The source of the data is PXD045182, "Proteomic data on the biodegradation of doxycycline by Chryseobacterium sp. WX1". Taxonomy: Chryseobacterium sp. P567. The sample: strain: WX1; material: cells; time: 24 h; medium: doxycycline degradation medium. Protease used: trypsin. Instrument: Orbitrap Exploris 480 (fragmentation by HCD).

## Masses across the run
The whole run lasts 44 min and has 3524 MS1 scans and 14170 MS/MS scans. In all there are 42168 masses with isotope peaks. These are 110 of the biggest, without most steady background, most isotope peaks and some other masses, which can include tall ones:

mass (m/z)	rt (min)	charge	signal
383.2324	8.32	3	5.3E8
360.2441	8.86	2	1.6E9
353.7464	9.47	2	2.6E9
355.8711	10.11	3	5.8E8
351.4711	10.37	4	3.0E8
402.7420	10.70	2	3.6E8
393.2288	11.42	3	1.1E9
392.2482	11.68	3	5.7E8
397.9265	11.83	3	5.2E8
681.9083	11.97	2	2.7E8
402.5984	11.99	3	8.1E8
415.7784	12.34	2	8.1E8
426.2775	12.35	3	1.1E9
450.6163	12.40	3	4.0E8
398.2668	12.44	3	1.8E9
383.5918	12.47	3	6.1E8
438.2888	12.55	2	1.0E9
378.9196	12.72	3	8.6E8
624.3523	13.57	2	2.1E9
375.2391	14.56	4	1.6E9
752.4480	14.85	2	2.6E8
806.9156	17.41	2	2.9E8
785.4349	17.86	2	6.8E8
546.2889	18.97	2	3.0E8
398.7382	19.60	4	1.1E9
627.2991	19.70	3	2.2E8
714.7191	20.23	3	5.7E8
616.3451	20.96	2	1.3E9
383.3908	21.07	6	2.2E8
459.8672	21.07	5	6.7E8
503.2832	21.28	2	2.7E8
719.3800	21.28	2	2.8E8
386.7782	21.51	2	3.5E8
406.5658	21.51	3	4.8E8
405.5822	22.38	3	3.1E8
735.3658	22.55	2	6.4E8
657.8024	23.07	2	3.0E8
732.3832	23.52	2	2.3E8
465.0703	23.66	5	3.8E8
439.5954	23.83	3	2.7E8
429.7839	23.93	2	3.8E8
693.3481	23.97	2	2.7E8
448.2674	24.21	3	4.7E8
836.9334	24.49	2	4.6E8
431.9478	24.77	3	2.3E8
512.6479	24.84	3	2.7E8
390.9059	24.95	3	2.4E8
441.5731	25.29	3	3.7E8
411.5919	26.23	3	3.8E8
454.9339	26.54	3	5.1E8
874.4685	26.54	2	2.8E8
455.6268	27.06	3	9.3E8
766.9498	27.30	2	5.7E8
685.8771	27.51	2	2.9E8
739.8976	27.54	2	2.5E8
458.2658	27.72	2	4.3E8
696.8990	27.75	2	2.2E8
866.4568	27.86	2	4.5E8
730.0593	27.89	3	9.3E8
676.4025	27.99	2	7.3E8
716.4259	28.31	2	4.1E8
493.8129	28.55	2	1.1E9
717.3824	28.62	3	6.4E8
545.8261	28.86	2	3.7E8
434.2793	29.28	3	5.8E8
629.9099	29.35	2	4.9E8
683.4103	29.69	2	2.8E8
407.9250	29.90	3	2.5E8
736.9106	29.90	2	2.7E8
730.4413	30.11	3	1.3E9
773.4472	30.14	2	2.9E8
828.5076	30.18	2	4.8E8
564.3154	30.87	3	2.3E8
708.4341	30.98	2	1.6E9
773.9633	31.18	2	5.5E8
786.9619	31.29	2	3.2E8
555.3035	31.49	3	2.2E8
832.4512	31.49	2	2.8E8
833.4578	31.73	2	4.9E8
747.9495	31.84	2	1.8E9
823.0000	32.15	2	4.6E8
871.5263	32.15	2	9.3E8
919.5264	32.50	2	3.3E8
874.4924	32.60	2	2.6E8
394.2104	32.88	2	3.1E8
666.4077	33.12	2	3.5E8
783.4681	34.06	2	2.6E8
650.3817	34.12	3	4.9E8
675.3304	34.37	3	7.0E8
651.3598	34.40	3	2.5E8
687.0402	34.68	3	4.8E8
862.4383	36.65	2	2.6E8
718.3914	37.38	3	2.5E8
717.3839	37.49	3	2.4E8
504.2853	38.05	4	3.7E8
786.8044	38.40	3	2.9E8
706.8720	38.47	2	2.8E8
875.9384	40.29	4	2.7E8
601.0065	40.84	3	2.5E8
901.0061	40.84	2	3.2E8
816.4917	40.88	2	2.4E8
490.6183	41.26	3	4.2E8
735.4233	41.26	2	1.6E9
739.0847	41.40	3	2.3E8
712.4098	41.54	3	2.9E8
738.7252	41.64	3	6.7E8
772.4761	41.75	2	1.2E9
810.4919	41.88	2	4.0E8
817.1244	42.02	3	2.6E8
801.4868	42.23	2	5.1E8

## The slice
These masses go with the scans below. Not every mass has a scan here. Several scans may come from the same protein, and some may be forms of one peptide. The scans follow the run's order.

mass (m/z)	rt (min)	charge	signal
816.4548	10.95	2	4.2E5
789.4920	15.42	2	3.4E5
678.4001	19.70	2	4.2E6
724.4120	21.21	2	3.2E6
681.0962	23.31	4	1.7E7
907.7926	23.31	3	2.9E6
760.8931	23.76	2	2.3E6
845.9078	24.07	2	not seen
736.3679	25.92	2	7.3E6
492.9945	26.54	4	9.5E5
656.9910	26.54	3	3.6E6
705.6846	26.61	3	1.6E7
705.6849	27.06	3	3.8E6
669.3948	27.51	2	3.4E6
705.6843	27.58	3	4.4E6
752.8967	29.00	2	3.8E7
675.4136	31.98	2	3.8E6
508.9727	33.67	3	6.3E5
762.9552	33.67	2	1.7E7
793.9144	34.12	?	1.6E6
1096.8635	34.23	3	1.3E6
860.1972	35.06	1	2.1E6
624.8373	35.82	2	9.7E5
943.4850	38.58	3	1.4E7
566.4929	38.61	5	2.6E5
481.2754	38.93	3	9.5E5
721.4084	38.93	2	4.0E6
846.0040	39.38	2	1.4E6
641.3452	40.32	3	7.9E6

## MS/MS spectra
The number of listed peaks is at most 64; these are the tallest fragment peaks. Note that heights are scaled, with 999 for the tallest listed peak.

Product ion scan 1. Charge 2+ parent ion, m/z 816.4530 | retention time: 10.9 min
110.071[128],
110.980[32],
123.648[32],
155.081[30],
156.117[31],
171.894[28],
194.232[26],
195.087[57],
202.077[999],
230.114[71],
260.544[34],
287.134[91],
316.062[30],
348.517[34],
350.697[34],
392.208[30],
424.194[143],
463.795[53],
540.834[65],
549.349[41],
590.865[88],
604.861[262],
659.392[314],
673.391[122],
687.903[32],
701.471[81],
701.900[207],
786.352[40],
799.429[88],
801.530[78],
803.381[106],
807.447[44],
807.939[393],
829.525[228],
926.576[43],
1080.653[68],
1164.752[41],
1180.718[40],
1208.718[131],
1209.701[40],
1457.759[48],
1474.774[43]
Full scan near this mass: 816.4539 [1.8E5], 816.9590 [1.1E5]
Shortlist:
* [TMT6plex]-K[TMT6plex]NQPPGQHGPN, probability 99%
From: Small ribosomal subunit protein uS4 (rpsD, A0A0N0IVD3, Chryseobacterium indologenes)
Fragment ions:
| m/z | ion |
|---|---|
| 807.94 | prec-NH3²⁺ |
| 604.86 | b7²⁺ |
| 829.53 | b3 |
| 701.90 | b9²⁺ |
| 424.19 | y4 |
| 1208.72 | b7 |
| 110.07 | immonium H |
| 673.39 | b8²⁺ |
| 803.38 | y8 |
| 287.13 | y3 |
| 701.47 | b2 |
| 801.53 | a3 |
| 230.11 | y2 |
| 1080.65 | b6 |
| 540.83 | b6²⁺ |
| 195.09 | internal-HG |
| 807.45 | prec-H2O²⁺ |
| 926.58 | b4 |
| 1180.72 | a7 |
| 786.35 | y8-NH3 |
| 155.08 | internal-PG |

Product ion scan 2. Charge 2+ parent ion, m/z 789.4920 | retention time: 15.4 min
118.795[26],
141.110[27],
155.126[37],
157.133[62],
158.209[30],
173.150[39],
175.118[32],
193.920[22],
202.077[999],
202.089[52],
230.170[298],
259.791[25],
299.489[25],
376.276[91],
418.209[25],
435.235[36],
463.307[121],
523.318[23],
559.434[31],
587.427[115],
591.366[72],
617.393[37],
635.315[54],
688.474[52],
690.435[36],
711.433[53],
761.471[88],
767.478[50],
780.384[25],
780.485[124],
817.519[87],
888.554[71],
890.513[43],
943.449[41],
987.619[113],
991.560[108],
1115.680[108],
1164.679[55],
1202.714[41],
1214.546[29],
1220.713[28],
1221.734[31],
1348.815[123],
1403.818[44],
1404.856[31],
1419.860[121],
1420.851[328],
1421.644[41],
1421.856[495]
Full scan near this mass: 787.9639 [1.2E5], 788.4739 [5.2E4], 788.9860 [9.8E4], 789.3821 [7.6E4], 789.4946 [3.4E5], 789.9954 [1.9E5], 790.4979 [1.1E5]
Shortlist:
* [TMT6plex]-K[TMT6plex]TEAVQSK[TMT6plex], probability 99%
From: DUF4292 domain-containing protein (EU348_05575, A0A411DJZ7, Chryseobacterium indologenes)
Fragment ions:
| m/z | ion |
|---|---|
| 230.17 | intact tag |
| 780.49 | prec-H2O²⁺ |
| 463.31 | y2 |
| 587.43 | b1 |
| 987.62 | b5 |
| 1115.68 | b6 |
| 991.56 | y7 |
| 376.28 | y1 |
| 761.47 | y5 |
| 817.52 | b3 |
| 591.37 | y3 |
| 888.55 | b4 |
| 688.47 | b2 |
| 890.51 | y6 |
| 1202.71 | b7 |
| 690.44 | y4 |
| 559.43 | a1 |

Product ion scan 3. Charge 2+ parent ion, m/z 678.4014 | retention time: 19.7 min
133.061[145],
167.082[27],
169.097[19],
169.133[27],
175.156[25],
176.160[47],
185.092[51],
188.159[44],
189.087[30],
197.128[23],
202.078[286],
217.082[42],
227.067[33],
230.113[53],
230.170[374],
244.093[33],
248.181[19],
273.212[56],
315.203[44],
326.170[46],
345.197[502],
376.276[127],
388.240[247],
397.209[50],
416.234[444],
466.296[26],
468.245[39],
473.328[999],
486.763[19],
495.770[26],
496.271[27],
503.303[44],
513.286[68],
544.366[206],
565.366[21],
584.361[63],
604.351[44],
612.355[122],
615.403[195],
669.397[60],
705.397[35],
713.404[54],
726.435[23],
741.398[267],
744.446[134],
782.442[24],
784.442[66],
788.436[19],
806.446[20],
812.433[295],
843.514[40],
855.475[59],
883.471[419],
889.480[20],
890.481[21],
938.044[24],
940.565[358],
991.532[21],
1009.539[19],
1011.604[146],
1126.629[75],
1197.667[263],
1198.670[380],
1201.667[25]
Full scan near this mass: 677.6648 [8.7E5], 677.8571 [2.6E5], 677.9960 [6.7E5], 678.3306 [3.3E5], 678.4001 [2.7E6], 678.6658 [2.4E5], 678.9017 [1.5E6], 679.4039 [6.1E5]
Shortlist:
* [TMT6plex]-DAPVEAAPK[TMT6plex], probability 99%
From: Large ribosomal subunit protein bL9 (rplI, A0A411DL22, Chryseobacterium indologenes)
Fragment ions:
| m/z | ion |
|---|---|
| 473.33 | y2 |
| 345.20 | b1 |
| 416.23 | b2 |
| 883.47 | b7 |
| 230.17 | intact tag |
| 940.57 | y7 |
| 812.43 | b6 |
| 741.40 | b5 |
| 388.24 | a2 |
| 544.37 | y3 |
| 615.40 | y4 |
| 1011.60 | y8 |
| 744.45 | y5 |
| 376.28 | y1 |
| 612.36 | b4 |
| 513.29 | b3 |
| 784.44 | a6 |
| 584.36 | a4 |
| 669.40 | prec-H2O²⁺ |
| 855.48 | a7 |
| 713.40 | a5 |
| 397.21 | internal-APVE |
| 326.17 | internal-PVE |
| 843.51 | y6 |
| 468.25 | internal-PVEAA |
| 169.13 | internal-PV-CO |
| 726.44 | y5-H2O |
| 197.13 | internal-PV |
| 169.10 | internal-AP |

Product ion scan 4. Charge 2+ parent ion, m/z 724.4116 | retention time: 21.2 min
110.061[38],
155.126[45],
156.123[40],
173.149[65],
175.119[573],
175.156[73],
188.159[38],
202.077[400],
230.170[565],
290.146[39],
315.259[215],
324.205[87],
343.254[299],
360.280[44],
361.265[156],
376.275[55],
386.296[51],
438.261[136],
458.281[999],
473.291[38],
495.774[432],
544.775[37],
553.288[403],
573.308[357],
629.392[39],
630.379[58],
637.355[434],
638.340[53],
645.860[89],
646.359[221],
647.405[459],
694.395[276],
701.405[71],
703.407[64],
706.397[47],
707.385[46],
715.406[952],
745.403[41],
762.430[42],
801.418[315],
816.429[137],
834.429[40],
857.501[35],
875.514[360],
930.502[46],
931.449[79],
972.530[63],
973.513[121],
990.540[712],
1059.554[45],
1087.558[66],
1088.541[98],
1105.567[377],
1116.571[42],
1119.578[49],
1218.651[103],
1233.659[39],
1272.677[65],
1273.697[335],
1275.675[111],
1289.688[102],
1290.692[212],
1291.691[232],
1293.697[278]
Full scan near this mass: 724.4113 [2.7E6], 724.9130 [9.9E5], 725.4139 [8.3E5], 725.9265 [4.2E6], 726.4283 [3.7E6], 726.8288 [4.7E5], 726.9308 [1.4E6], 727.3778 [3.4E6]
Shortlist:
* [TMT6plex]-LN[Deamidated]DIDK[TMT6plex]DR, probability 99%
From: DUF4136 domain-containing protein (EG352_09660, A0A1Z3W945, Chryseobacterium indologenes)
Fragment ions:
| m/z | ion |
|---|---|
| 458.28 | b2 |
| 715.41 | prec-H2O²⁺ |
| 990.54 | y6 |
| 175.12 | y1 |
| 230.17 | intact tag |
| 647.41 | y3 |
| 637.36 | b7²⁺ |
| 495.77 | y6²⁺ |
| 553.29 | y7²⁺ |
| 1105.57 | y7 |
| 875.51 | y5 |
| 573.31 | b3 |
| 1273.70 | b7 |
| 801.42 | b5 |
| 343.25 | b1 |
| 315.26 | a1 |
| 438.26 | y5²⁺ |
| 973.51 | y6-NH3 |
| 1088.54 | y7-NH3 |
| 701.41 | internal-DIDK[TMT6plex] |
| 1087.56 | y7-H2O |
| 972.53 | y6-H2O |
| 630.38 | y3-NH3 |
| 762.43 | y4 |
| 745.40 | y4-NH3 |
| 629.39 | y3-H2O |
| 290.15 | y2 |
| 473.29 | internal-DK[TMT6plex] |
| 544.78 | y7-NH3²⁺ |
| 857.50 | y5-H2O |

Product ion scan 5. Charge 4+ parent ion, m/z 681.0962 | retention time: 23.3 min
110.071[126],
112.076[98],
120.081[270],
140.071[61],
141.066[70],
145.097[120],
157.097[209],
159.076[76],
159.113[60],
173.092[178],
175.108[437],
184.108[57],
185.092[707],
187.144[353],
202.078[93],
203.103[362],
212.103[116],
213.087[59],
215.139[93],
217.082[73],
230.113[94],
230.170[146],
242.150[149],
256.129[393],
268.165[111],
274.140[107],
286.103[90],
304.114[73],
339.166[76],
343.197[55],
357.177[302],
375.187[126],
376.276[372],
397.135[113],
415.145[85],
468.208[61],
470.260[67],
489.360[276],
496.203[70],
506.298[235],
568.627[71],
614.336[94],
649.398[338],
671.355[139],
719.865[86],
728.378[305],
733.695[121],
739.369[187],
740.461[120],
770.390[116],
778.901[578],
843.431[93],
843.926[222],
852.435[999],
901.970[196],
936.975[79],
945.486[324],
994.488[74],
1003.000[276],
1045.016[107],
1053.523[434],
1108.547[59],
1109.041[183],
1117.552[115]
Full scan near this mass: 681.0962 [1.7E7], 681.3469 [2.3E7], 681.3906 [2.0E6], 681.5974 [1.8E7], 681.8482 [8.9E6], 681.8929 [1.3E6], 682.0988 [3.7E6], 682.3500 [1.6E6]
Shortlist:
* TTATIQTDSVFTNNTDRDNHLK[TMT6plex], probability 99%
From: Polyisoprenoid-binding protein (EU348_13905, A0A411DPE3, Chryseobacterium indologenes)
Fragment ions:
| m/z | ion |
|---|---|
| 852.44 | y12²⁺ |
| 185.09 | b2-H2O |
| 778.90 | y11²⁺ |
| 175.11 | a2 |
| 1053.52 | y16²⁺ |
| 256.13 | b3-H2O |
| 376.28 | y1 |
| 203.10 | b2 |
| 187.14 | internal-TI-CO |
| 945.49 | y14²⁺ |
| 728.38 | y10²⁺ |
| 357.18 | b4-H2O |
| 489.36 | y2 |
| 1003.00 | y15²⁺ |
| 120.08 | immonium F |
| 506.30 | y6²⁺ |
| 843.93 | y12-NH3²⁺ |
| 901.97 | y13²⁺ |
| 1109.04 | y17-NH3²⁺ |
| 173.09 | internal-TA |
| 242.15 | internal-IQ |
| 230.17 | intact tag |
| 671.36 | y9²⁺ |
| 110.07 | immonium H |
| 375.19 | b4 |
| 740.46 | y4 |
| 145.10 | internal-TA-CO |
| 212.10 | internal-QT-H2O |
| 770.39 | y11-NH3²⁺ |
| 1117.55 | y17²⁺ |
| 274.14 | b3 |
| 1045.02 | y16-NH3²⁺ |
| 614.34 | y8²⁺ |
| 230.11 | internal-QT |
| 215.14 | internal-TI |
| 843.43 | y12-H2O²⁺ |
| 286.10 | internal-TDS-H2O |
| 719.87 | y10-NH3²⁺ |
| 936.98 | y14-NH3²⁺ |
| 994.49 | y15-NH3²⁺ |
| 217.08 | internal-TD |
| 304.11 | internal-TDS |
| 568.63 | y12³⁺ |
| 470.26 | b5-H2O |
| 1108.55 | y17-H2O²⁺ |
| 343.20 | internal-TIQ |

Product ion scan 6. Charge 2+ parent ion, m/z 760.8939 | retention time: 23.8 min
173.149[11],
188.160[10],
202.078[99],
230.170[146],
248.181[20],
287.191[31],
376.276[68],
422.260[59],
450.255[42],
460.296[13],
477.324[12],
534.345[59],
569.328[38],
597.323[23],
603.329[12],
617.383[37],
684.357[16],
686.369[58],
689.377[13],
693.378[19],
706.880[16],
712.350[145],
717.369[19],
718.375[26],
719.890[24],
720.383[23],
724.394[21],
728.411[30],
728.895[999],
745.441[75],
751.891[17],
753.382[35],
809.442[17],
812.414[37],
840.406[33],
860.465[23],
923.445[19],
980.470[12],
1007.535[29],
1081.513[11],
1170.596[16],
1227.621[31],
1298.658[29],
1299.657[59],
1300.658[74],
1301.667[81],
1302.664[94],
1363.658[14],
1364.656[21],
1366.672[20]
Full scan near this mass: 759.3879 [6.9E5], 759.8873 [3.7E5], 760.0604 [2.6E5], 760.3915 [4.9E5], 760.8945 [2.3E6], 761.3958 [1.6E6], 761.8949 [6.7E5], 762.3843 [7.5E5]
Shortlist:
* [TMT6plex]-GYFDQM[Oxidation]GTK[TMT6plex], probability 99%
From: DUF4292 domain-containing protein (EU348_05575, A0A411DJZ7, Chryseobacterium indologenes)
Fragment ions:
| m/z | ion |
|---|---|
| 728.90 | prec-CH4SO²⁺ |
| 230.17 | intact tag |
| 712.35 | b4 |
| 745.44 | y5-CH4SO |
| 376.28 | y1 |
| 534.35 | y3 |
| 422.26 | a2 |
| 450.26 | b2 |
| 569.33 | a3 |
| 617.38 | y4-CH4SO |
| 812.41 | a5 |
| 840.41 | b5 |
| 287.19 | b1 |
| 1007.54 | y7-CH4SO |
| 860.47 | y6-CH4SO |
| 597.32 | b3 |
| 923.45 | b6-CH4SO |
| 751.89 | prec-H2O²⁺ |
| 809.44 | y5 |
| 1170.60 | y8-CH4SO |
| 684.36 | a4 |
| 460.30 | y2-NH3 |
| 980.47 | b7-CH4SO |
| 477.32 | y2 |
| 1081.51 | b8-CH4SO |

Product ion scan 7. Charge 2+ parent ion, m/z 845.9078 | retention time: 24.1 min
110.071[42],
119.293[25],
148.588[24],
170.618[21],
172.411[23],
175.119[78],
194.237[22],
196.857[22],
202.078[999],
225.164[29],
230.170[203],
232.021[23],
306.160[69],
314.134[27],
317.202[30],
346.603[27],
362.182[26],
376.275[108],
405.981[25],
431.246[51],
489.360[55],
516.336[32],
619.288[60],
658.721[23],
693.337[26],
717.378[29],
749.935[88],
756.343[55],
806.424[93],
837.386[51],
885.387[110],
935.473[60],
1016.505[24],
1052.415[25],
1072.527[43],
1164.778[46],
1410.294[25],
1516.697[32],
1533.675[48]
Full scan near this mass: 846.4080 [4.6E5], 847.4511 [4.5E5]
Shortlist:
* [TMT6plex]-SNIFDEHPSEMR, probability 90%
From: DNA 3'-5' helicase (EU348_15450, A0A411DQ55, Chryseobacterium indologenes)
Fragment ions:
| m/z | ion |
|---|---|
| 230.17 | intact tag |
| 885.39 | y7 |
| 806.42 | b5 |
| 175.12 | y1 |
| 306.16 | y2 |
| 935.47 | b6 |
| 619.29 | y5 |
| 756.34 | y6 |
| 837.39 | prec-NH3²⁺ |
| 431.25 | b2 |
| 1072.53 | b7 |
| 110.07 | immonium H |
| 516.34 | a3 |
| 1516.70 | b11 |
| 317.20 | b1 |
| 314.13 | internal-PSE |
| 693.34 | b10²⁺ |

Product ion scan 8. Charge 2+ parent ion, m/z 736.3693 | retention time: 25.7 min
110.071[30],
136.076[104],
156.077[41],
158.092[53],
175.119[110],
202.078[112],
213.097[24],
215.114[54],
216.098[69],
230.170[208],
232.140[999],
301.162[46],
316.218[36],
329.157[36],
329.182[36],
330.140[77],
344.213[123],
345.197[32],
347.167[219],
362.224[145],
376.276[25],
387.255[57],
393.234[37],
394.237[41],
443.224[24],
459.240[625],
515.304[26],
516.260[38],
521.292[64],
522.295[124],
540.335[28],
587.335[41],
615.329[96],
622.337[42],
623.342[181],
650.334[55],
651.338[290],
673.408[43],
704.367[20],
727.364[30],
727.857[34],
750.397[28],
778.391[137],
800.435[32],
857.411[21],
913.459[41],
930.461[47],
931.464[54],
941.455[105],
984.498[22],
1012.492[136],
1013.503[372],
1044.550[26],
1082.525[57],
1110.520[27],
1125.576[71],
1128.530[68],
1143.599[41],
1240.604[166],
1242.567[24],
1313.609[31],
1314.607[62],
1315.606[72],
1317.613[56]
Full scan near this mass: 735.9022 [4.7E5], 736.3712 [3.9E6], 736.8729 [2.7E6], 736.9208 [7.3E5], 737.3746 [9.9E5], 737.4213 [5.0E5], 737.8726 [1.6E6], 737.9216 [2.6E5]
Shortlist:
* [TMT6plex]-NN[Deamidated]GVYYALN[Deamidated]GR, probability 99%
From: Alpha/beta fold hydrolase (EU348_15485, A0A411DQ61, Chryseobacterium indologenes)
Fragment ions:
| m/z | ion |
|---|---|
| 232.14 | y2 |
| 459.24 | b2 |
| 1013.50 | y9 |
| 347.17 | y3 |
| 230.17 | intact tag |
| 1240.60 | b9 |
| 778.39 | b5 |
| 1012.49 | b7 |
| 344.21 | b1 |
| 175.12 | y1 |
| 941.46 | b6 |
| 136.08 | immonium Y |
| 615.33 | b4 |
| 330.14 | y3-NH3 |
| 1125.58 | b8 |
| 1128.53 | y10 |
| 215.11 | y2-NH3 |
| 158.09 | y1-NH3 |
| 913.46 | a6 |
| 587.34 | a4 |
| 516.26 | b3 |
| 316.22 | a1 |
| 329.16 | y3-H2O |
| 727.86 | prec-NH3²⁺ |
| 727.36 | prec-H2O²⁺ |
| 750.40 | a5 |
| 443.22 | y4-NH3 |
| 984.50 | a7 |
| 857.41 | y7 |

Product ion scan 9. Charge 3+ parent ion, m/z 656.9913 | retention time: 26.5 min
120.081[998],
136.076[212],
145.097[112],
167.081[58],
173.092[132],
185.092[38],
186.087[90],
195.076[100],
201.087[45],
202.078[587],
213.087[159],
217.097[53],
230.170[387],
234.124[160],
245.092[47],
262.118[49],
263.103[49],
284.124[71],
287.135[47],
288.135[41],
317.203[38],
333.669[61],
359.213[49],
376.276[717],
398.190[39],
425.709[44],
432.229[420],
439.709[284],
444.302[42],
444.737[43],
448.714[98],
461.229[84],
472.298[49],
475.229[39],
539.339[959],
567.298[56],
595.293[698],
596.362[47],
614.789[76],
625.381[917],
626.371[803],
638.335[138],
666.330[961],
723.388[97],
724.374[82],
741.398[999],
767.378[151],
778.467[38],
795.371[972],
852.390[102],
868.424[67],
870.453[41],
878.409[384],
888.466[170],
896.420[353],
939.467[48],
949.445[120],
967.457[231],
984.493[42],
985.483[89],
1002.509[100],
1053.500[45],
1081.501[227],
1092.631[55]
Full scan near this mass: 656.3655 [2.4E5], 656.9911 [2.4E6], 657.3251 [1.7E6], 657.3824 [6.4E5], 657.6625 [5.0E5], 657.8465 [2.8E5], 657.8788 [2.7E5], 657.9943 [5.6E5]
Shortlist:
* [TMT6plex]-SDYAETANFN[Deamidated]SYK[TMT6plex], probability 99%
From: DUF4136 domain-containing protein (EG352_09660, A0A1Z3W945, Chryseobacterium indologenes)
Fragment ions:
| m/z | ion |
|---|---|
| 741.40 | y4 |
| 120.08 | immonium F |
| 795.37 | b5 |
| 666.33 | b4 |
| 539.34 | y2 |
| 626.37 | y3 |
| 376.28 | y1 |
| 595.29 | b3 |
| 432.23 | b2 |
| 230.17 | intact tag |
| 878.41 | b6-H2O |
| 896.42 | b6 |
| 967.46 | b7 |
| 1081.50 | b8 |
| 136.08 | immonium Y |
| 888.47 | y5 |
| 234.12 | internal-NF-CO |
| 767.38 | a5 |
| 638.34 | a4 |
| 173.09 | internal-TA |
| 949.45 | b7-H2O |
| 145.10 | internal-TA-CO |
| 1002.51 | y6 |
| 723.39 | y4-H2O |
| 186.09 | internal-AN |
| 985.48 | y6-NH3 |
| 724.37 | y4-NH3 |
| 868.42 | a6 |
| 567.30 | a3 |
| 262.12 | internal-NF |
| 263.10 | internal-FN[Deamidated] |
| 939.47 | a7 |
| 287.14 | internal-TAN |
| 201.09 | internal-AE |
| 1053.50 | a8 |
| 444.74 | y5²⁺ |
| 984.49 | y6-H2O |
| 870.45 | y5-H2O |
| 317.20 | b1 |

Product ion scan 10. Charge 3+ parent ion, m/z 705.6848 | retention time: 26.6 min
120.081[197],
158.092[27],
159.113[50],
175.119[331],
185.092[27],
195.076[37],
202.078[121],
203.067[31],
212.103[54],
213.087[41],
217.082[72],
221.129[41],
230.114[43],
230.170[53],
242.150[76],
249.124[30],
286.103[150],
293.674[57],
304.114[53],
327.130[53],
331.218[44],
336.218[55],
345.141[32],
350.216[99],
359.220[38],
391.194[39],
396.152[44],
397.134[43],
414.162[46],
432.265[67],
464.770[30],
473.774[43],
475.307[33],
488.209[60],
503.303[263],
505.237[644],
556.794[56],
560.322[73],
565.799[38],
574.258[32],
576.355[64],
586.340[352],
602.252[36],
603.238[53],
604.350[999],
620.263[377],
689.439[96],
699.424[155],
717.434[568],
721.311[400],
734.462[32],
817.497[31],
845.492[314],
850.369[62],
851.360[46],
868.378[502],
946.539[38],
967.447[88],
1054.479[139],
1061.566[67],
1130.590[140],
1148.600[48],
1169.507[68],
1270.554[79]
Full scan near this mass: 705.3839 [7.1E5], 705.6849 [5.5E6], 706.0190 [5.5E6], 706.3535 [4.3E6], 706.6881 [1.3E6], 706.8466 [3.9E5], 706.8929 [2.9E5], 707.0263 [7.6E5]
Shortlist:
* [TMT6plex]-TTATIQTDSVFTN[Deamidated]NTDR, probability 99%
From: Polyisoprenoid-binding protein (EU348_13905, A0A411DPE3, Chryseobacterium indologenes)
Fragment ions:
| m/z | ion |
|---|---|
| 604.35 | b4 |
| 505.24 | y4 |
| 717.43 | b5 |
| 868.38 | y7 |
| 721.31 | y6 |
| 620.26 | y5 |
| 586.34 | b4-H2O |
| 175.12 | y1 |
| 845.49 | b6 |
| 503.30 | b3 |
| 120.08 | immonium F |
| 699.42 | b5-H2O |
| 286.10 | internal-TDS-H2O |
| 1130.59 | b9-H2O |
| 1054.48 | y9 |
| 689.44 | a5 |
| 967.45 | y8 |
| 1270.55 | y11 |
| 242.15 | internal-IQ |
| 217.08 | internal-TD |
| 1169.51 | y10 |
| 1061.57 | b8 |
| 432.27 | b2 |
| 576.36 | a4 |
| 850.37 | y7-H2O |
| 488.21 | y4-NH3 |
| 212.10 | internal-QT-H2O |
| 327.13 | internal-QTD-H2O |
| 230.17 | intact tag |
| 603.24 | y5-NH3 |
| 304.11 | internal-TDS |
| 1148.60 | b9 |
| 851.36 | y7-NH3 |
| 331.22 | b1 |
| 230.11 | internal-QT |
| 221.13 | internal-FT-CO |
| 391.19 | y3 |
| 946.54 | b7 |
| 602.25 | y5-H2O |
| 475.31 | a3 |
| 345.14 | internal-QTD |
| 817.50 | a6 |
| 203.07 | internal-DS |
| 249.12 | internal-FT |
| 158.09 | y1-NH3 |

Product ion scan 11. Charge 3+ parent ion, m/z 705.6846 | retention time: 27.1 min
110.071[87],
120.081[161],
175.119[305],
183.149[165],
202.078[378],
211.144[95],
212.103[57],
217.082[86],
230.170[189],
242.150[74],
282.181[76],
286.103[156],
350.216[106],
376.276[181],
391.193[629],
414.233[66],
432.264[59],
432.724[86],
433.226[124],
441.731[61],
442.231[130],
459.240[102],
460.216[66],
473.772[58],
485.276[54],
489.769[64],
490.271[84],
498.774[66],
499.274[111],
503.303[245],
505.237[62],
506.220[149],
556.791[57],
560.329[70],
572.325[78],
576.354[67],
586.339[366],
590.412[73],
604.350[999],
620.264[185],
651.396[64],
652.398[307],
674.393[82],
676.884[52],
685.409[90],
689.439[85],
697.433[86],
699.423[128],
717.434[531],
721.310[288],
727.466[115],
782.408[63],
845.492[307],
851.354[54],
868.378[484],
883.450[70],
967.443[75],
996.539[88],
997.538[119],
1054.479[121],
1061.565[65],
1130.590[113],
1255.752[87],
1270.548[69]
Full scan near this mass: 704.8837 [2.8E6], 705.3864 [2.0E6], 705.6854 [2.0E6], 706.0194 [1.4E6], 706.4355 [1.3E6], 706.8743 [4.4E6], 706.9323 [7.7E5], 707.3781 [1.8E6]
The same precursor as scan 10. A modification may sit on another residue here, which would move the fragments between the two sites. Recurring here: that scan's y1, y3, y5, y6, y7, y8, y9 and y11.
Shortlist:
* [TMT6plex]-TTATIQTDSVFTNN[Deamidated]TDR, probability 95%
From: Polyisoprenoid-binding protein (EU348_13905, A0A411DPE3, Chryseobacterium indologenes)
Fragment ions:
| m/z | ion |
|---|---|
| 604.35 | b4 |
| 391.19 | y3 |
| 717.43 | b5 |
| 868.38 | y7 |
| 586.34 | b4-H2O |
| 845.49 | b6 |
| 175.12 | y1 |
| 721.31 | y6 |
| 503.30 | b3 |
| 230.17 | intact tag |
| 620.26 | y5 |
| 120.08 | immonium F |
| 506.22 | y4 |
| 699.42 | b5-H2O |
| 1054.48 | y9 |
| 1130.59 | b9-H2O |
| 217.08 | internal-TD |
| 689.44 | a5 |
| 967.44 | y8 |
| 242.15 | internal-IQ |
| 1270.55 | y11 |
| 576.35 | a4 |
| 414.23 | internal-ATIQ |
| 1061.57 | b8 |
| 432.26 | b2 |
| 851.35 | y7-NH3 |

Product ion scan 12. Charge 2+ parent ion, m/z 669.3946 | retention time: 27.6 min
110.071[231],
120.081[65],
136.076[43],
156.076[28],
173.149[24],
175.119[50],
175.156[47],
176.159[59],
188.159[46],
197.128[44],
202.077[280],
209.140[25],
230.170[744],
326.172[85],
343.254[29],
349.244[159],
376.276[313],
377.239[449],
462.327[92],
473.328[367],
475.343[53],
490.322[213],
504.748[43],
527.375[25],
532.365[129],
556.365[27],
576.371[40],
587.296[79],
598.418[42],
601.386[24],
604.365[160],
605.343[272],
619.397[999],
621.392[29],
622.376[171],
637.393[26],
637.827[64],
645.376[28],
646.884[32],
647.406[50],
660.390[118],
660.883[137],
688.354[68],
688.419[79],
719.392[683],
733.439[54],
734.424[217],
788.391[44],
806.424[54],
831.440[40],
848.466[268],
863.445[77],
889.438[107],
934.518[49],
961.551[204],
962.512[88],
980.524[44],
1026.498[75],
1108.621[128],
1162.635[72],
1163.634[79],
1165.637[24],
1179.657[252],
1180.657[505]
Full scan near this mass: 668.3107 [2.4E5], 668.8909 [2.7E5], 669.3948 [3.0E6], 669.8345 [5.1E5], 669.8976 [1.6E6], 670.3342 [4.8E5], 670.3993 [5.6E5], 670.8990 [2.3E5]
Shortlist:
* [TMT6plex]-FINN[Deamidated]SGVK[TMT6plex], probability 98%
From: DNA 3'-5' helicase (EU348_15450, A0A411DQ55, Chryseobacterium indologenes)
Fragment ions:
| m/z | ion |
|---|---|
| 619.40 | y4 |
| 230.17 | intact tag |
| 719.39 | b4 |
| 377.24 | b1 |
| 376.28 | y1 |
| 848.47 | y6 |
| 734.42 | y5 |
| 490.32 | b2 |
| 961.55 | y7 |
| 604.37 | b3 |
| 349.24 | a1 |
| 660.88 | prec-NH3²⁺ |
| 532.37 | y3 |
| 660.39 | prec-H2O²⁺ |
| 462.33 | a2 |
| 962.51 | b7 |
| 863.45 | b6 |
| 120.08 | immonium F |
| 806.42 | b5 |
| 475.34 | y2 |
| 934.52 | a7 |
| 831.44 | y6-NH3 |
| 576.37 | a3 |
| 601.39 | y4-H2O |

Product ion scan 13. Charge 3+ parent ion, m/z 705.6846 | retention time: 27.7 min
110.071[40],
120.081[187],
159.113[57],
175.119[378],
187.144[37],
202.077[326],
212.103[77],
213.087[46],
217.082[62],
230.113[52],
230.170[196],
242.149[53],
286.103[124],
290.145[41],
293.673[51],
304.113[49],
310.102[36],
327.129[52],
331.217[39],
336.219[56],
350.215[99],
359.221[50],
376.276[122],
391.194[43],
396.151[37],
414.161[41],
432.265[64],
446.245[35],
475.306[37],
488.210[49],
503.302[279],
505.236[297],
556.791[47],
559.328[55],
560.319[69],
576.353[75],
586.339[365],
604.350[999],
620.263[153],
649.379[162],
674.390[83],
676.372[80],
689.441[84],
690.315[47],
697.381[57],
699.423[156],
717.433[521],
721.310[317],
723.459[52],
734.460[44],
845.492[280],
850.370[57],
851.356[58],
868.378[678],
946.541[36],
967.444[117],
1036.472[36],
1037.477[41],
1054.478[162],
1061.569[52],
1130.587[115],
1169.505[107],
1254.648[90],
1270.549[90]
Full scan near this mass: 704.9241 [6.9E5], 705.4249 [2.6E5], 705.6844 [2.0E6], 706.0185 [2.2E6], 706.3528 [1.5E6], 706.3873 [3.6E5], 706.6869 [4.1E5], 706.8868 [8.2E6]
The same precursor as scan 11. A modification may sit on another residue here, which would move the fragments between the two sites. The peaks in common include that scan's y1, y3, y5, y6, y7, y8, y9 and y11.
Shortlist:
* [TMT6plex]-TTATIQTDSVFTN[Deamidated]NTDR, probability 99%
From: Polyisoprenoid-binding protein (EU348_13905, A0A411DPE3, Chryseobacterium indologenes)
Fragment ions:
| m/z | ion |
|---|---|
| 604.35 | b4 |
| 868.38 | y7 |
| 717.43 | b5 |
| 175.12 | y1 |
| 586.34 | b4-H2O |
| 721.31 | y6 |
| 505.24 | y4 |
| 845.49 | b6 |
| 503.30 | b3 |
| 230.17 | intact tag |
| 120.08 | immonium F |
| 1054.48 | y9 |
| 699.42 | b5-H2O |
| 620.26 | y5 |
| 286.10 | internal-TDS-H2O |
| 967.44 | y8 |
| 1130.59 | b9-H2O |
| 1169.51 | y10 |
| 1270.55 | y11 |
| 689.44 | a5 |
| 212.10 | internal-QT-H2O |
| 576.35 | a4 |
| 432.27 | b2 |
| 217.08 | internal-TD |
| 851.36 | y7-NH3 |
| 850.37 | y7-H2O |
| 242.15 | internal-IQ |
| 230.11 | internal-QT |
| 1061.57 | b8 |
| 304.11 | internal-TDS |
| 488.21 | y4-NH3 |
| 391.19 | y3 |
| 290.15 | y2 |
| 1037.48 | y9-H2O 13C |
| 331.22 | b1 |
| 475.31 | a3 |
| 946.54 | b7 |
| 1036.47 | y9-H2O |

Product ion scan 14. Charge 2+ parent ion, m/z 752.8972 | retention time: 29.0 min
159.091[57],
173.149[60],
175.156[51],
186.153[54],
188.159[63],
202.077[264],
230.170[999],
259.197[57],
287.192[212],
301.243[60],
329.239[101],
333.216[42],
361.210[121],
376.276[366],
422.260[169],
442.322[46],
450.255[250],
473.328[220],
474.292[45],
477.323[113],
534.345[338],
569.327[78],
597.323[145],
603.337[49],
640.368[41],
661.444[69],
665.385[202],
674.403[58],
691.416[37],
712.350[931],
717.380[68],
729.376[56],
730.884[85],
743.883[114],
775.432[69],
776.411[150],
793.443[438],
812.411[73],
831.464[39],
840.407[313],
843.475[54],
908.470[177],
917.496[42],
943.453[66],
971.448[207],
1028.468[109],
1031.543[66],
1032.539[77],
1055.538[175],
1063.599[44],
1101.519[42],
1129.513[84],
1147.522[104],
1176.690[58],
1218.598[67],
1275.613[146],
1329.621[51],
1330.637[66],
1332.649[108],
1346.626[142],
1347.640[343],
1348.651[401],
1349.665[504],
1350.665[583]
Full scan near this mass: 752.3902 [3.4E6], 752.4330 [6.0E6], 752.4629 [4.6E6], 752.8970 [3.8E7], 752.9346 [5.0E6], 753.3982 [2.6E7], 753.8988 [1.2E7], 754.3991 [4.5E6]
Against scan 6, the neutral mass is about 15.99 Da lighter. Recurring here: that scan's b1, b2, b3, b4, b5, y1, y2 and y3. Moved by the same mass: that scan's y5 to 793.44.
Shortlist:
* [TMT6plex]-GYFDQMGTK[TMT6plex], probability 99%
From: DUF4292 domain-containing protein (EU348_05575, A0A411DJZ7, Chryseobacterium indologenes)
Fragment ions:
| m/z | ion |
|---|---|
| 230.17 | intact tag |
| 712.35 | b4 |
| 793.44 | y5 |
| 376.28 | y1 |
| 534.35 | y3 |
| 840.41 | b5 |
| 450.26 | b2 |
| 287.19 | b1 |
| 971.45 | b6 |
| 665.39 | y4 |
| 908.47 | y6 |
| 1055.54 | y7 |
| 422.26 | a2 |
| 776.41 | y5-NH3 |
| 597.32 | b3 |
| 477.32 | y2 |
| 1028.47 | b7 |
| 1129.51 | b8 |
| 569.33 | a3 |
| 812.41 | a5 |
| 775.43 | y5-H2O |
| 1218.60 | y8 |
| 943.45 | a6 |
| 259.20 | a1 |
| 1101.52 | a8 |

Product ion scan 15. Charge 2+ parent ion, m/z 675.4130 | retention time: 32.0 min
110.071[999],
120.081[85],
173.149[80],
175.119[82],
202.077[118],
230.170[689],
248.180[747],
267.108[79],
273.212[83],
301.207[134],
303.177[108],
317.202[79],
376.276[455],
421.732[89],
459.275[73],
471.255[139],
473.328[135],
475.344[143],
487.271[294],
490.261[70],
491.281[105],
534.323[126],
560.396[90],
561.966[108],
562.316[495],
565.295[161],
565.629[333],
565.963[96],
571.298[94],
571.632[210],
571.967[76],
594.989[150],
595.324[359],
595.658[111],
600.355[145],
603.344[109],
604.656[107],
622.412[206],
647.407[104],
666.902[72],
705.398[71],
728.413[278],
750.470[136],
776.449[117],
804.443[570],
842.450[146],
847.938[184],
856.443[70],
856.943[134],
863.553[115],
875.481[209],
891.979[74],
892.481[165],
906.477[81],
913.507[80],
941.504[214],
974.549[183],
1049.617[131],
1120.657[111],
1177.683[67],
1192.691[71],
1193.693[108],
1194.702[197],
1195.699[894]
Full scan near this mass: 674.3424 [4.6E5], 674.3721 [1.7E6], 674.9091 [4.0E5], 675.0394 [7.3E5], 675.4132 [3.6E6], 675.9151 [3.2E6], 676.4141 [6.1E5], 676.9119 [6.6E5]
Shortlist:
* [TMT6plex]-AGELQFVK[TMT6plex], probability 99%
From: Polyisoprenoid-binding protein (EU348_13905, A0A411DPE3, Chryseobacterium indologenes)
Fragment ions:
| m/z | ion |
|---|---|
| 230.17 | intact tag |
| 376.28 | y1 |
| 487.27 | b3 |
| 728.41 | b5 |
| 875.48 | b6 |
| 622.41 | y3 |
| 974.55 | b7 |
| 600.36 | b4 |
| 475.34 | y2 |
| 750.47 | y4 |
| 301.21 | b1 |
| 1049.62 | y7 |
| 863.55 | y5 |
| 120.08 | immonium F |
| 273.21 | a1 |
| 459.28 | a3 |
| 666.90 | prec-NH3²⁺ |

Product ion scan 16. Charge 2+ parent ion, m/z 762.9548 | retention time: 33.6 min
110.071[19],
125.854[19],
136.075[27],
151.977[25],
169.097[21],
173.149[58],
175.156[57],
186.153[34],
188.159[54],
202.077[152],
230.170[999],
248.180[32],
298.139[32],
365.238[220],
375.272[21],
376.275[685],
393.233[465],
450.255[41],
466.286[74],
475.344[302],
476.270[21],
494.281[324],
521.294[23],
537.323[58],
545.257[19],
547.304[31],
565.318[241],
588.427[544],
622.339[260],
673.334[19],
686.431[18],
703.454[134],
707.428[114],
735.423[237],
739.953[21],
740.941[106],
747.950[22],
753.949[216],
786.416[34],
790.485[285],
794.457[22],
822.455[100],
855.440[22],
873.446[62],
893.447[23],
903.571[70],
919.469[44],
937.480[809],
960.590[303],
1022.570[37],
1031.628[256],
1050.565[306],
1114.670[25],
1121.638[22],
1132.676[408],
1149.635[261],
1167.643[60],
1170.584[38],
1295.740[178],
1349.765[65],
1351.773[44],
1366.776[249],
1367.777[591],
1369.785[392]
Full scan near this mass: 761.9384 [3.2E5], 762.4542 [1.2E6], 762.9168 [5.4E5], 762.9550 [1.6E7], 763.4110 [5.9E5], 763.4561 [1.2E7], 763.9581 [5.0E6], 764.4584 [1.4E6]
Shortlist:
* [TMT6plex]-YTAGLSDIVK[TMT6plex], probability 99%
From: PorT family protein (EU348_10860, A0A411DMQ9, Chryseobacterium indologenes)
Fragment ions:
| m/z | ion |
|---|---|
| 230.17 | intact tag |
| 937.48 | b7 |
| 376.28 | y1 |
| 588.43 | y3 |
| 393.23 | b1 |
| 1132.68 | y9 |
| 494.28 | b2 |
| 1050.57 | b8 |
| 960.59 | y7 |
| 475.34 | y2 |
| 790.49 | y5 |
| 1149.64 | b9 |
| 622.34 | b4 |
| 1031.63 | y8 |
| 565.32 | b3 |
| 735.42 | b5 |
| 365.24 | a1 |
| 753.95 | prec-H2O²⁺ |
| 703.45 | y4 |
| 707.43 | a5 |
| 822.46 | b6 |
| 466.29 | a2 |
| 903.57 | y6 |
| 537.32 | a3 |
| 919.47 | b7-H2O |
| 1022.57 | a8 |
| 547.30 | b3-H2O |
| 136.08 | immonium Y |
| 1114.67 | y9-H2O |
| 1121.64 | a9 |
| 794.46 | a6 |
| 476.27 | b2-H2O |
| 686.43 | y4-NH3 |

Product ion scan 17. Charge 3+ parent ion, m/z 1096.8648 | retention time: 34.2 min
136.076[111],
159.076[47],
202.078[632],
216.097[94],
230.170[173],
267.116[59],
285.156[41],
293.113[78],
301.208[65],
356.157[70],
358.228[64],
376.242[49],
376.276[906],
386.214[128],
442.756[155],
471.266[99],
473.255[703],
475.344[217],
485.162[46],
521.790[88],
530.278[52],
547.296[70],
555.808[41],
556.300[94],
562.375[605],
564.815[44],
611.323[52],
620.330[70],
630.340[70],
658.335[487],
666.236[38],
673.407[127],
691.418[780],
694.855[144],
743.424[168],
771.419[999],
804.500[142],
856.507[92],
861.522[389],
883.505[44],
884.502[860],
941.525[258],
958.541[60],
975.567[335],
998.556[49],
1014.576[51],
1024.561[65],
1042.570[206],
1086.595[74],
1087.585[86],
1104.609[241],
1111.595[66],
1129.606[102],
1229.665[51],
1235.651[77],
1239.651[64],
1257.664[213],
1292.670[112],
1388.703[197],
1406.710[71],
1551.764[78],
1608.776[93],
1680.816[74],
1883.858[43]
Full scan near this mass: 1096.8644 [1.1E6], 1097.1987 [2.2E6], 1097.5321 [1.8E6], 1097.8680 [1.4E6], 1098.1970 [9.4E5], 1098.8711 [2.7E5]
Shortlist:
* [TMT6plex]-AGN[Deamidated]GQIIGTSQMYESDNGMENGIESVK[TMT6plex], probability 99%
From: DUF1508 domain-containing protein (EU348_21925, A0A411DTM2, Chryseobacterium indologenes)
Fragment ions:
| m/z | ion |
|---|---|
| 771.42 | b6 |
| 376.28 | y1 |
| 884.50 | b7 |
| 691.42 | y4 |
| 473.26 | b3 |
| 562.38 | y3 |
| 658.34 | b5 |
| 861.52 | y6 |
| 975.57 | y7 |
| 941.53 | b8 |
| 1104.61 | y8 |
| 475.34 | y2 |
| 1257.66 | b11 |
| 1042.57 | b9 |
| 1388.70 | b12 |
| 230.17 | intact tag |
| 743.42 | a6 |
| 694.86 | y11-H2O²⁺ |
| 804.50 | y5 |
| 673.41 | y4-H2O |
| 1292.67 | y10 |
| 136.08 | immonium Y |
| 1129.61 | b10 |
| 216.10 | internal-SQ |
| 1608.78 | y13 |
| 856.51 | a7 |
| 1087.59 | y8-NH3 |
| 1551.76 | b13 |
| 293.11 | internal-YE |
| 1235.65 | y9 |
| 1680.82 | b14 |
| 1086.60 | y8-H2O |
| 1406.71 | y11 |
| 630.34 | a5 |
| 1111.60 | b10-H2O |
| 301.21 | b1 |
| 1024.56 | b9-H2O |
| 1239.65 | b11-H2O |
| 358.23 | b2 |
| 958.54 | y7-NH3 |
| 530.28 | b4 |
| 1229.67 | a11 |
| 1014.58 | a9 |
| 159.08 | internal-GT |
| 1883.86 | y15-NH3 |
| 285.16 | internal-NGI |

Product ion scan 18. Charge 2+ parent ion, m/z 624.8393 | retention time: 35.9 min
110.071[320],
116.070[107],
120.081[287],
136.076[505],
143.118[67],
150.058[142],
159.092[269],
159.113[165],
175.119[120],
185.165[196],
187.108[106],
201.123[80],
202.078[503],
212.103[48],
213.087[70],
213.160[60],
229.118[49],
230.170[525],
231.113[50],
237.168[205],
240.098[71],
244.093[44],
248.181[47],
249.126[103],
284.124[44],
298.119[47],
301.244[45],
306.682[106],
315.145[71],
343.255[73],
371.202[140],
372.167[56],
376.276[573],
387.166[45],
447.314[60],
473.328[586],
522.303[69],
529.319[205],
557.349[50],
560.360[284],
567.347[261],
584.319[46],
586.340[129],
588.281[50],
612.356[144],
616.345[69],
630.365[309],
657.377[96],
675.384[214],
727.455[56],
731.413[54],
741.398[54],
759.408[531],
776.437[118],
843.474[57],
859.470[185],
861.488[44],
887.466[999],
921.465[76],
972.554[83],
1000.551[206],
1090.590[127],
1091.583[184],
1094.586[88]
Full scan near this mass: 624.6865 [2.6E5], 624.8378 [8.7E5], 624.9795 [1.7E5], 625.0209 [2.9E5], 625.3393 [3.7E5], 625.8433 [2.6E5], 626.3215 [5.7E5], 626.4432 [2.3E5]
Shortlist:
* [TMT6plex]-LGETEQLVM, probability 99%
From: ATP-grasp domain-containing protein (EU348_07500, A0A411DL99, Chryseobacterium indologenes)
Fragment ions:
| m/z | ion |
|---|---|
| 887.47 | b6 |
| 759.41 | b5 |
| 230.17 | intact tag |
| 630.37 | b4 |
| 1000.55 | b7 |
| 529.32 | b3 |
| 859.47 | a6 |
| 612.36 | b4-H2O |
| 150.06 | y1 |
| 249.13 | y2 |
| 972.55 | a7 |
| 343.26 | b1 |
| 731.41 | a5 |
| 741.40 | b5-H2O |

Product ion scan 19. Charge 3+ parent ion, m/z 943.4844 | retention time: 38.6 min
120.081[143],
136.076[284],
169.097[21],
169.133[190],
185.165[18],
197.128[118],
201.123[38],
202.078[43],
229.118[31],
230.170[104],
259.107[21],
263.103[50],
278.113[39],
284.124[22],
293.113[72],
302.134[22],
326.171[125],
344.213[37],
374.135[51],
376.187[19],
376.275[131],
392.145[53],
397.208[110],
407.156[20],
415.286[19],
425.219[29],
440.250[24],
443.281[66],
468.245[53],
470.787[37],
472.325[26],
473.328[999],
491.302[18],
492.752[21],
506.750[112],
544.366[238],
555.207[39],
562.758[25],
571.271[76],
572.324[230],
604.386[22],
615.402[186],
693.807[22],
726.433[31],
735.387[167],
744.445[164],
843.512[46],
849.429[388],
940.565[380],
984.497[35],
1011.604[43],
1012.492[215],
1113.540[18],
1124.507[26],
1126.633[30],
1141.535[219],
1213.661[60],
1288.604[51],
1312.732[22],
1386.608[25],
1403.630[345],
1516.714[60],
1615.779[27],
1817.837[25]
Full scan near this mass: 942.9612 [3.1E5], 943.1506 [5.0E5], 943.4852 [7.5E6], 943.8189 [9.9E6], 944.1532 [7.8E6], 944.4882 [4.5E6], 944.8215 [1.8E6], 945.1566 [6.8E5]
Relative to scan 3, the neutral mass is about 1472.64 Da heavier. Shared peaks include that scan's y1, y2, y3, y4, y5, y6, y7 and y8. Moved by the same mass: that scan's b1 to 1817.84 (b13 here).
Shortlist:
* [TMT6plex]-NVEYNYEFDIVSDAPVEAAPK[TMT6plex], probability 99%
From: Large ribosomal subunit protein bL9 (rplI, A0A411DL22, Chryseobacterium indologenes)
Fragment ions:
| m/z | ion |
|---|---|
| 473.33 | y2 |
| 849.43 | b5 |
| 940.57 | y7 |
| 1403.63 | b9 |
| 136.08 | immonium Y |
| 544.37 | y3 |
| 572.32 | b3 |
| 1141.54 | b7 |
| 1012.49 | b6 |
| 169.13 | internal-PV-CO |
| 615.40 | y4 |
| 735.39 | b4 |
| 744.45 | y5 |
| 120.08 | immonium F |
| 376.28 | y1 |
| 326.17 | internal-PVE |
| 197.13 | internal-PV |
| 397.21 | internal-APVE |
| 230.17 | intact tag |
| 293.11 | internal-EY |
| 443.28 | b2 |
| 1213.66 | y10 |
| 1516.71 | b10 |
| 392.15 | internal-EFD |
| 468.25 | internal-PVEAA |
| 1288.60 | b8 |
| 374.14 | internal-EFD-H2O |
| 263.10 | internal-FD |
| 843.51 | y6 |
| 1011.60 | y8 |
| 278.11 | internal-YN |
| 555.21 | internal-YEFD |
| 201.12 | internal-VE-CO |
| 344.21 | b1 |
| 470.79 | y7²⁺ |
| 984.50 | a6 |
| 229.12 | internal-VE |
| 726.43 | y5-H2O |
| 1126.63 | y9 |
| 1615.78 | b11 |
| 1124.51 | b7-NH3 |
| 1817.84 | b13 |
| 1386.61 | b9-NH3 |
| 284.12 | internal-DAP |
| 302.13 | internal-VSD |
| 1312.73 | y11 |
| 169.10 | internal-AP |
| 407.16 | internal-EYN |
| 376.19 | internal-FDI |
| 415.29 | a2 |
| 1113.54 | a7 |

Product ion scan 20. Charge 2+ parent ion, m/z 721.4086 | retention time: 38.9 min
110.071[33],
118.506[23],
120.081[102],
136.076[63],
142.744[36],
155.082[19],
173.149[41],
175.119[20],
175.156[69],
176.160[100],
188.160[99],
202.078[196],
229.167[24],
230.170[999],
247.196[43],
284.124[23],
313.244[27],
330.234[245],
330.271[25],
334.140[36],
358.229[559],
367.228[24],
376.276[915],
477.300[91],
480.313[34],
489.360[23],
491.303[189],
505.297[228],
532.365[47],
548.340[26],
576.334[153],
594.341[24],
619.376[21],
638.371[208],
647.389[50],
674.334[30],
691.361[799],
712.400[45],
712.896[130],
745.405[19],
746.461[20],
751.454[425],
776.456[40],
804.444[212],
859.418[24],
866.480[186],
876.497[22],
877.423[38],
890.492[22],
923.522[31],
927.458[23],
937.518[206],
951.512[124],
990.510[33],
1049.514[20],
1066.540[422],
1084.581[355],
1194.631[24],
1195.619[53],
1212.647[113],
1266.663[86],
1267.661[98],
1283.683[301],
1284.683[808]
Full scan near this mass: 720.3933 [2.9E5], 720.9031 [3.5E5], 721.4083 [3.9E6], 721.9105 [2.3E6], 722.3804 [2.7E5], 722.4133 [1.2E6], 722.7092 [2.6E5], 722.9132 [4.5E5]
Shortlist:
* [TMT6plex]-QFAN[Deamidated]LFDK[TMT6plex], probability 99%
From: a variant or close relative of Small ribosomal subunit protein uS4 (rpsD, A0A0N0IVD3, Chryseobacterium indologenes)
Fragment ions:
| m/z | ion |
|---|---|
| 230.17 | intact tag |
| 376.28 | y1 |
| 691.36 | b4 |
| 358.23 | b1 |
| 751.45 | y4 |
| 1066.54 | b7 |
| 1084.58 | y7 |
| 330.23 | a1 |
| 505.30 | b2 |
| 804.44 | b5 |
| 638.37 | y3 |
| 937.52 | y6 |
| 491.30 | y2 |
| 866.48 | y5 |
| 576.33 | b3 |
| 712.90 | prec-NH3²⁺ |
| 951.51 | b6 |
| 120.08 | immonium F |
| 477.30 | a2 |
| 712.40 | prec-H2O²⁺ |
| 334.14 | internal-FAN[Deamidated] |
| 923.52 | a6 |
| 674.33 | b4-NH3 |
| 548.34 | a3 |
| 367.23 | y4-H2O²⁺ |
| 1049.51 | b7-NH3 |

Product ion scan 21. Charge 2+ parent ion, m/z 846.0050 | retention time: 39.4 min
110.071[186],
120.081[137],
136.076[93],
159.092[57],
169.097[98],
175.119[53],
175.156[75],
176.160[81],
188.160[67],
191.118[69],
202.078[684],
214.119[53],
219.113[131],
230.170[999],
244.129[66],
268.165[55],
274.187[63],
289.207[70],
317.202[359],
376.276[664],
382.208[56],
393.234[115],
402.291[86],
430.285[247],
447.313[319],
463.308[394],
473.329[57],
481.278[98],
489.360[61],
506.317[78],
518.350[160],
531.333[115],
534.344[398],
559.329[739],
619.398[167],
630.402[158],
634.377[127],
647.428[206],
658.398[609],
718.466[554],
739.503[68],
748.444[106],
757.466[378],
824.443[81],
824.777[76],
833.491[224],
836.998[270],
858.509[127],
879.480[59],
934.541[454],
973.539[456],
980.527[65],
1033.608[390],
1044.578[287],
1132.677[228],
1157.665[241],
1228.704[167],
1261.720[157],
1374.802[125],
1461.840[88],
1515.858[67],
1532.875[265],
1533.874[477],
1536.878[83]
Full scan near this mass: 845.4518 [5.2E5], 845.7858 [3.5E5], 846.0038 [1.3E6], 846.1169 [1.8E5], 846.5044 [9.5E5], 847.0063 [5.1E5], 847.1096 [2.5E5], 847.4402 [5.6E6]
Shortlist:
* [TMT6plex]-SLEVVTDALASK[TMT6plex], probability 99%
From: Small ribosomal subunit protein uS4 (rpsD, A0A0N0IVD3, Chryseobacterium indologenes)
Fragment ions:
| m/z | ion |
|---|---|
| 230.17 | intact tag |
| 559.33 | b3 |
| 376.28 | y1 |
| 658.40 | b4 |
| 718.47 | y5 |
| 973.54 | b7 |
| 934.54 | y7 |
| 534.34 | y3 |
| 463.31 | y2 |
| 1033.61 | y8 |
| 757.47 | b5 |
| 317.20 | b1 |
| 1044.58 | b8 |
| 837.00 | prec-H2O²⁺ |
| 430.29 | b2 |
| 1157.67 | b9 |
| 1132.68 | y9 |
| 833.49 | y6 |
| 647.43 | y4 |
| 1228.70 | b10 |
| 630.40 | y4-NH3 |
| 1261.72 | y10 |
| 858.51 | b6 |
| 1374.80 | y11 |
| 531.33 | a3 |
| 402.29 | a2 |
| 289.21 | a1 |

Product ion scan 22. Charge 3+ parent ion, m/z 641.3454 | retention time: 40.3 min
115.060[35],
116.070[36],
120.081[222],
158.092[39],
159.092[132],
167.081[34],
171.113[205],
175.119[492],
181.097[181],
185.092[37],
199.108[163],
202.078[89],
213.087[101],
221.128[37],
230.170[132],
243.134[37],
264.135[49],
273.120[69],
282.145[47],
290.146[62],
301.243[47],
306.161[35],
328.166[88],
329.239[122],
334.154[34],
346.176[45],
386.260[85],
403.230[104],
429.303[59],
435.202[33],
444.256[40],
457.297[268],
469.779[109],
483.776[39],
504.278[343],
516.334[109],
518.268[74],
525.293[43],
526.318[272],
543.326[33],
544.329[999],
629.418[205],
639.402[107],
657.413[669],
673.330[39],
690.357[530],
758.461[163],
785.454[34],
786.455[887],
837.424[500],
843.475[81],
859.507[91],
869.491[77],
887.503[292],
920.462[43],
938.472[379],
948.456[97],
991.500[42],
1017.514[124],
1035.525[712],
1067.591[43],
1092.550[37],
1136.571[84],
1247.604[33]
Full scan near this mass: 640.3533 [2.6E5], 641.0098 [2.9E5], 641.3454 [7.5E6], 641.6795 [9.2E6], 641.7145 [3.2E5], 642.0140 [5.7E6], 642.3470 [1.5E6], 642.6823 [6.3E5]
Shortlist:
* [TMT6plex]-VSQLTQ[Deamidated]RSNQFLN[Deamidated]R, probability 40%
* [TMT6plex]-VSQLTQ[Deamidated]RSNQFN[Deamidated]LR, probability 25%
Fragment ions (first sequence):
| m/z | ion |
|---|---|
| 544.33 | b3 |
| 1035.53 | y8 |
| 657.41 | b4 |
| 175.12 | y1 |
| 887.50 | b6 |
| 526.32 | b3-H2O |
| 120.08 | immonium F |
| 629.42 | a4 |
| 758.46 | b5 |
| 230.17 | intact tag |
| 1017.51 | y8-H2O |
| 329.24 | b1 |
| 516.33 | a3 |
| 639.40 | b4-H2O |
| 403.23 | y3 |
| 859.51 | a6 |
| 869.49 | b6-H2O |
| 518.27 | y8²⁺ |
| 273.12 | y2-NH3 |
| 290.15 | y2 |
| 301.24 | a1 |
| 158.09 | y1-NH3 |
| 1247.60 | y10-H2O |

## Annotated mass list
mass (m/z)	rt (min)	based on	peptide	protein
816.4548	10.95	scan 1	[TMT6plex]-K[TMT6plex]NQPPGQHGPN	rpsD
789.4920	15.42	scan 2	[TMT6plex]-K[TMT6plex]TEAVQSK[TMT6plex]	DUF4292 domain-containing protein (A0A411DJZ7)
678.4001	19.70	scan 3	[TMT6plex]-DAPVEAAPK[TMT6plex]	rplI
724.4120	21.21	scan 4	[TMT6plex]-LN[Deamidated]DIDK[TMT6plex]DR	DUF4136 domain-containing protein (A0A1Z3W945)
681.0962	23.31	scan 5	TTATIQTDSVFTNNTDRDNHLK[TMT6plex]	Polyisoprenoid-binding protein (A0A411DPE3)
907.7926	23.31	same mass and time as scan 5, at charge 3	TTATIQTDSVFTNNTDRDNHLK[TMT6plex]	Polyisoprenoid-binding protein (A0A411DPE3)
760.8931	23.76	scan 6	[TMT6plex]-GYFDQM[Oxidation]GTK[TMT6plex]	DUF4292 domain-containing protein (A0A411DJZ7)
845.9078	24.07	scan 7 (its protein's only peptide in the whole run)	[TMT6plex]-SNIFDEHPSEMR	DNA 3'-5' helicase (A0A411DQ55) (rests on one peptide)
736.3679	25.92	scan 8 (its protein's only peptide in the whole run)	[TMT6plex]-NN[Deamidated]GVYYALN[Deamidated]GR	Alpha/beta fold hydrolase (A0A411DQ61) (rests on one peptide)
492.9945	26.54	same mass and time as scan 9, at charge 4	[TMT6plex]-SDYAETANFN[Deamidated]SYK[TMT6plex]	DUF4136 domain-containing protein (A0A1Z3W945)
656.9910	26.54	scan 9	[TMT6plex]-SDYAETANFN[Deamidated]SYK[TMT6plex]	DUF4136 domain-containing protein (A0A1Z3W945)
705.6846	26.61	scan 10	[TMT6plex]-TTATIQTDSVFTN[Deamidated]NTDR	Polyisoprenoid-binding protein (A0A411DPE3)
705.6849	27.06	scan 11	[TMT6plex]-TTATIQTDSVFTNN[Deamidated]TDR	Polyisoprenoid-binding protein (A0A411DPE3)
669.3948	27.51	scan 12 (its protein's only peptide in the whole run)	[TMT6plex]-FINN[Deamidated]SGVK[TMT6plex]	DNA 3'-5' helicase (A0A411DQ55) (rests on one peptide)
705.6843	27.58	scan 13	[TMT6plex]-TTATIQTDSVFTN[Deamidated]NTDR	Polyisoprenoid-binding protein (A0A411DPE3)
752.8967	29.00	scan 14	[TMT6plex]-GYFDQMGTK[TMT6plex]	DUF4292 domain-containing protein (A0A411DJZ7)
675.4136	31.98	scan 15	[TMT6plex]-AGELQFVK[TMT6plex]	Polyisoprenoid-binding protein (A0A411DPE3)
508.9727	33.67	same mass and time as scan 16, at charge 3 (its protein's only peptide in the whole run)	[TMT6plex]-YTAGLSDIVK[TMT6plex]	PorT family protein (A0A411DMQ9) (rests on one peptide)
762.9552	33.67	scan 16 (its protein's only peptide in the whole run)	[TMT6plex]-YTAGLSDIVK[TMT6plex]	PorT family protein (A0A411DMQ9) (rests on one peptide)
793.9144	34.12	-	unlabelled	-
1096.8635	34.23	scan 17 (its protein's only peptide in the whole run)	[TMT6plex]-AGN[Deamidated]GQIIGTSQMYESDNGMENGIESVK[TMT6plex]	DUF1508 domain-containing protein (A0A411DTM2) (rests on one peptide)
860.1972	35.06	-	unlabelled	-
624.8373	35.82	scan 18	[TMT6plex]-LGETEQLVM	ATP-grasp domain-containing protein (A0A411DL99)
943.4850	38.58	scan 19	[TMT6plex]-NVEYNYEFDIVSDAPVEAAPK[TMT6plex]	rplI
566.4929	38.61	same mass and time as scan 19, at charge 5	[TMT6plex]-NVEYNYEFDIVSDAPVEAAPK[TMT6plex]	rplI
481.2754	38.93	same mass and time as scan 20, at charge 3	[TMT6plex]-QFAN[Deamidated]LFDK[TMT6plex]	a variant or close relative of rpsD
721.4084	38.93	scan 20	[TMT6plex]-QFAN[Deamidated]LFDK[TMT6plex]	a variant or close relative of rpsD
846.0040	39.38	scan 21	[TMT6plex]-SLEVVTDALASK[TMT6plex]	rpsD
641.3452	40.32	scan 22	[TMT6plex]-VSQLTQ[Deamidated]RSNQFLN[Deamidated]R (only a guess)	-

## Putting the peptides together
- Scans 1, 20 and 21: 3 peptides of Small ribosomal subunit protein uS4 (rpsD, A0A0N0IVD3, Chryseobacterium indologenes) or of its close relatives.
- Scans 2, 6 and 14: 2 peptides of DUF4292 domain-containing protein (EU348_05575, A0A411DJZ7, Chryseobacterium indologenes). These scans cover residues 29-36 and 106-114 of its 228 residues.
- Scans 3 and 19: 2 peptides of Large ribosomal subunit protein bL9 (rplI, A0A411DL22, Chryseobacterium indologenes). These scans cover residues 136-156 of its 165 residues.
- Scans 4 and 9: 2 peptides of DUF4136 domain-containing protein (EG352_09660, A0A1Z3W945, Chryseobacterium indologenes). These scans cover residues 26-38 and 49-56 of its 175 residues.
- Scans 5, 10, 11, 13 and 15: 3 peptides of Polyisoprenoid-binding protein (EU348_13905, A0A411DPE3, Chryseobacterium indologenes). These scans cover residues 49-70 and 161-168 of its 170 residues.
- Scans 7 and 12: 2 peptides of DNA 3'-5' helicase (EU348_15450, A0A411DQ55, Chryseobacterium indologenes). These scans cover residues 662-681 of its 776 residues.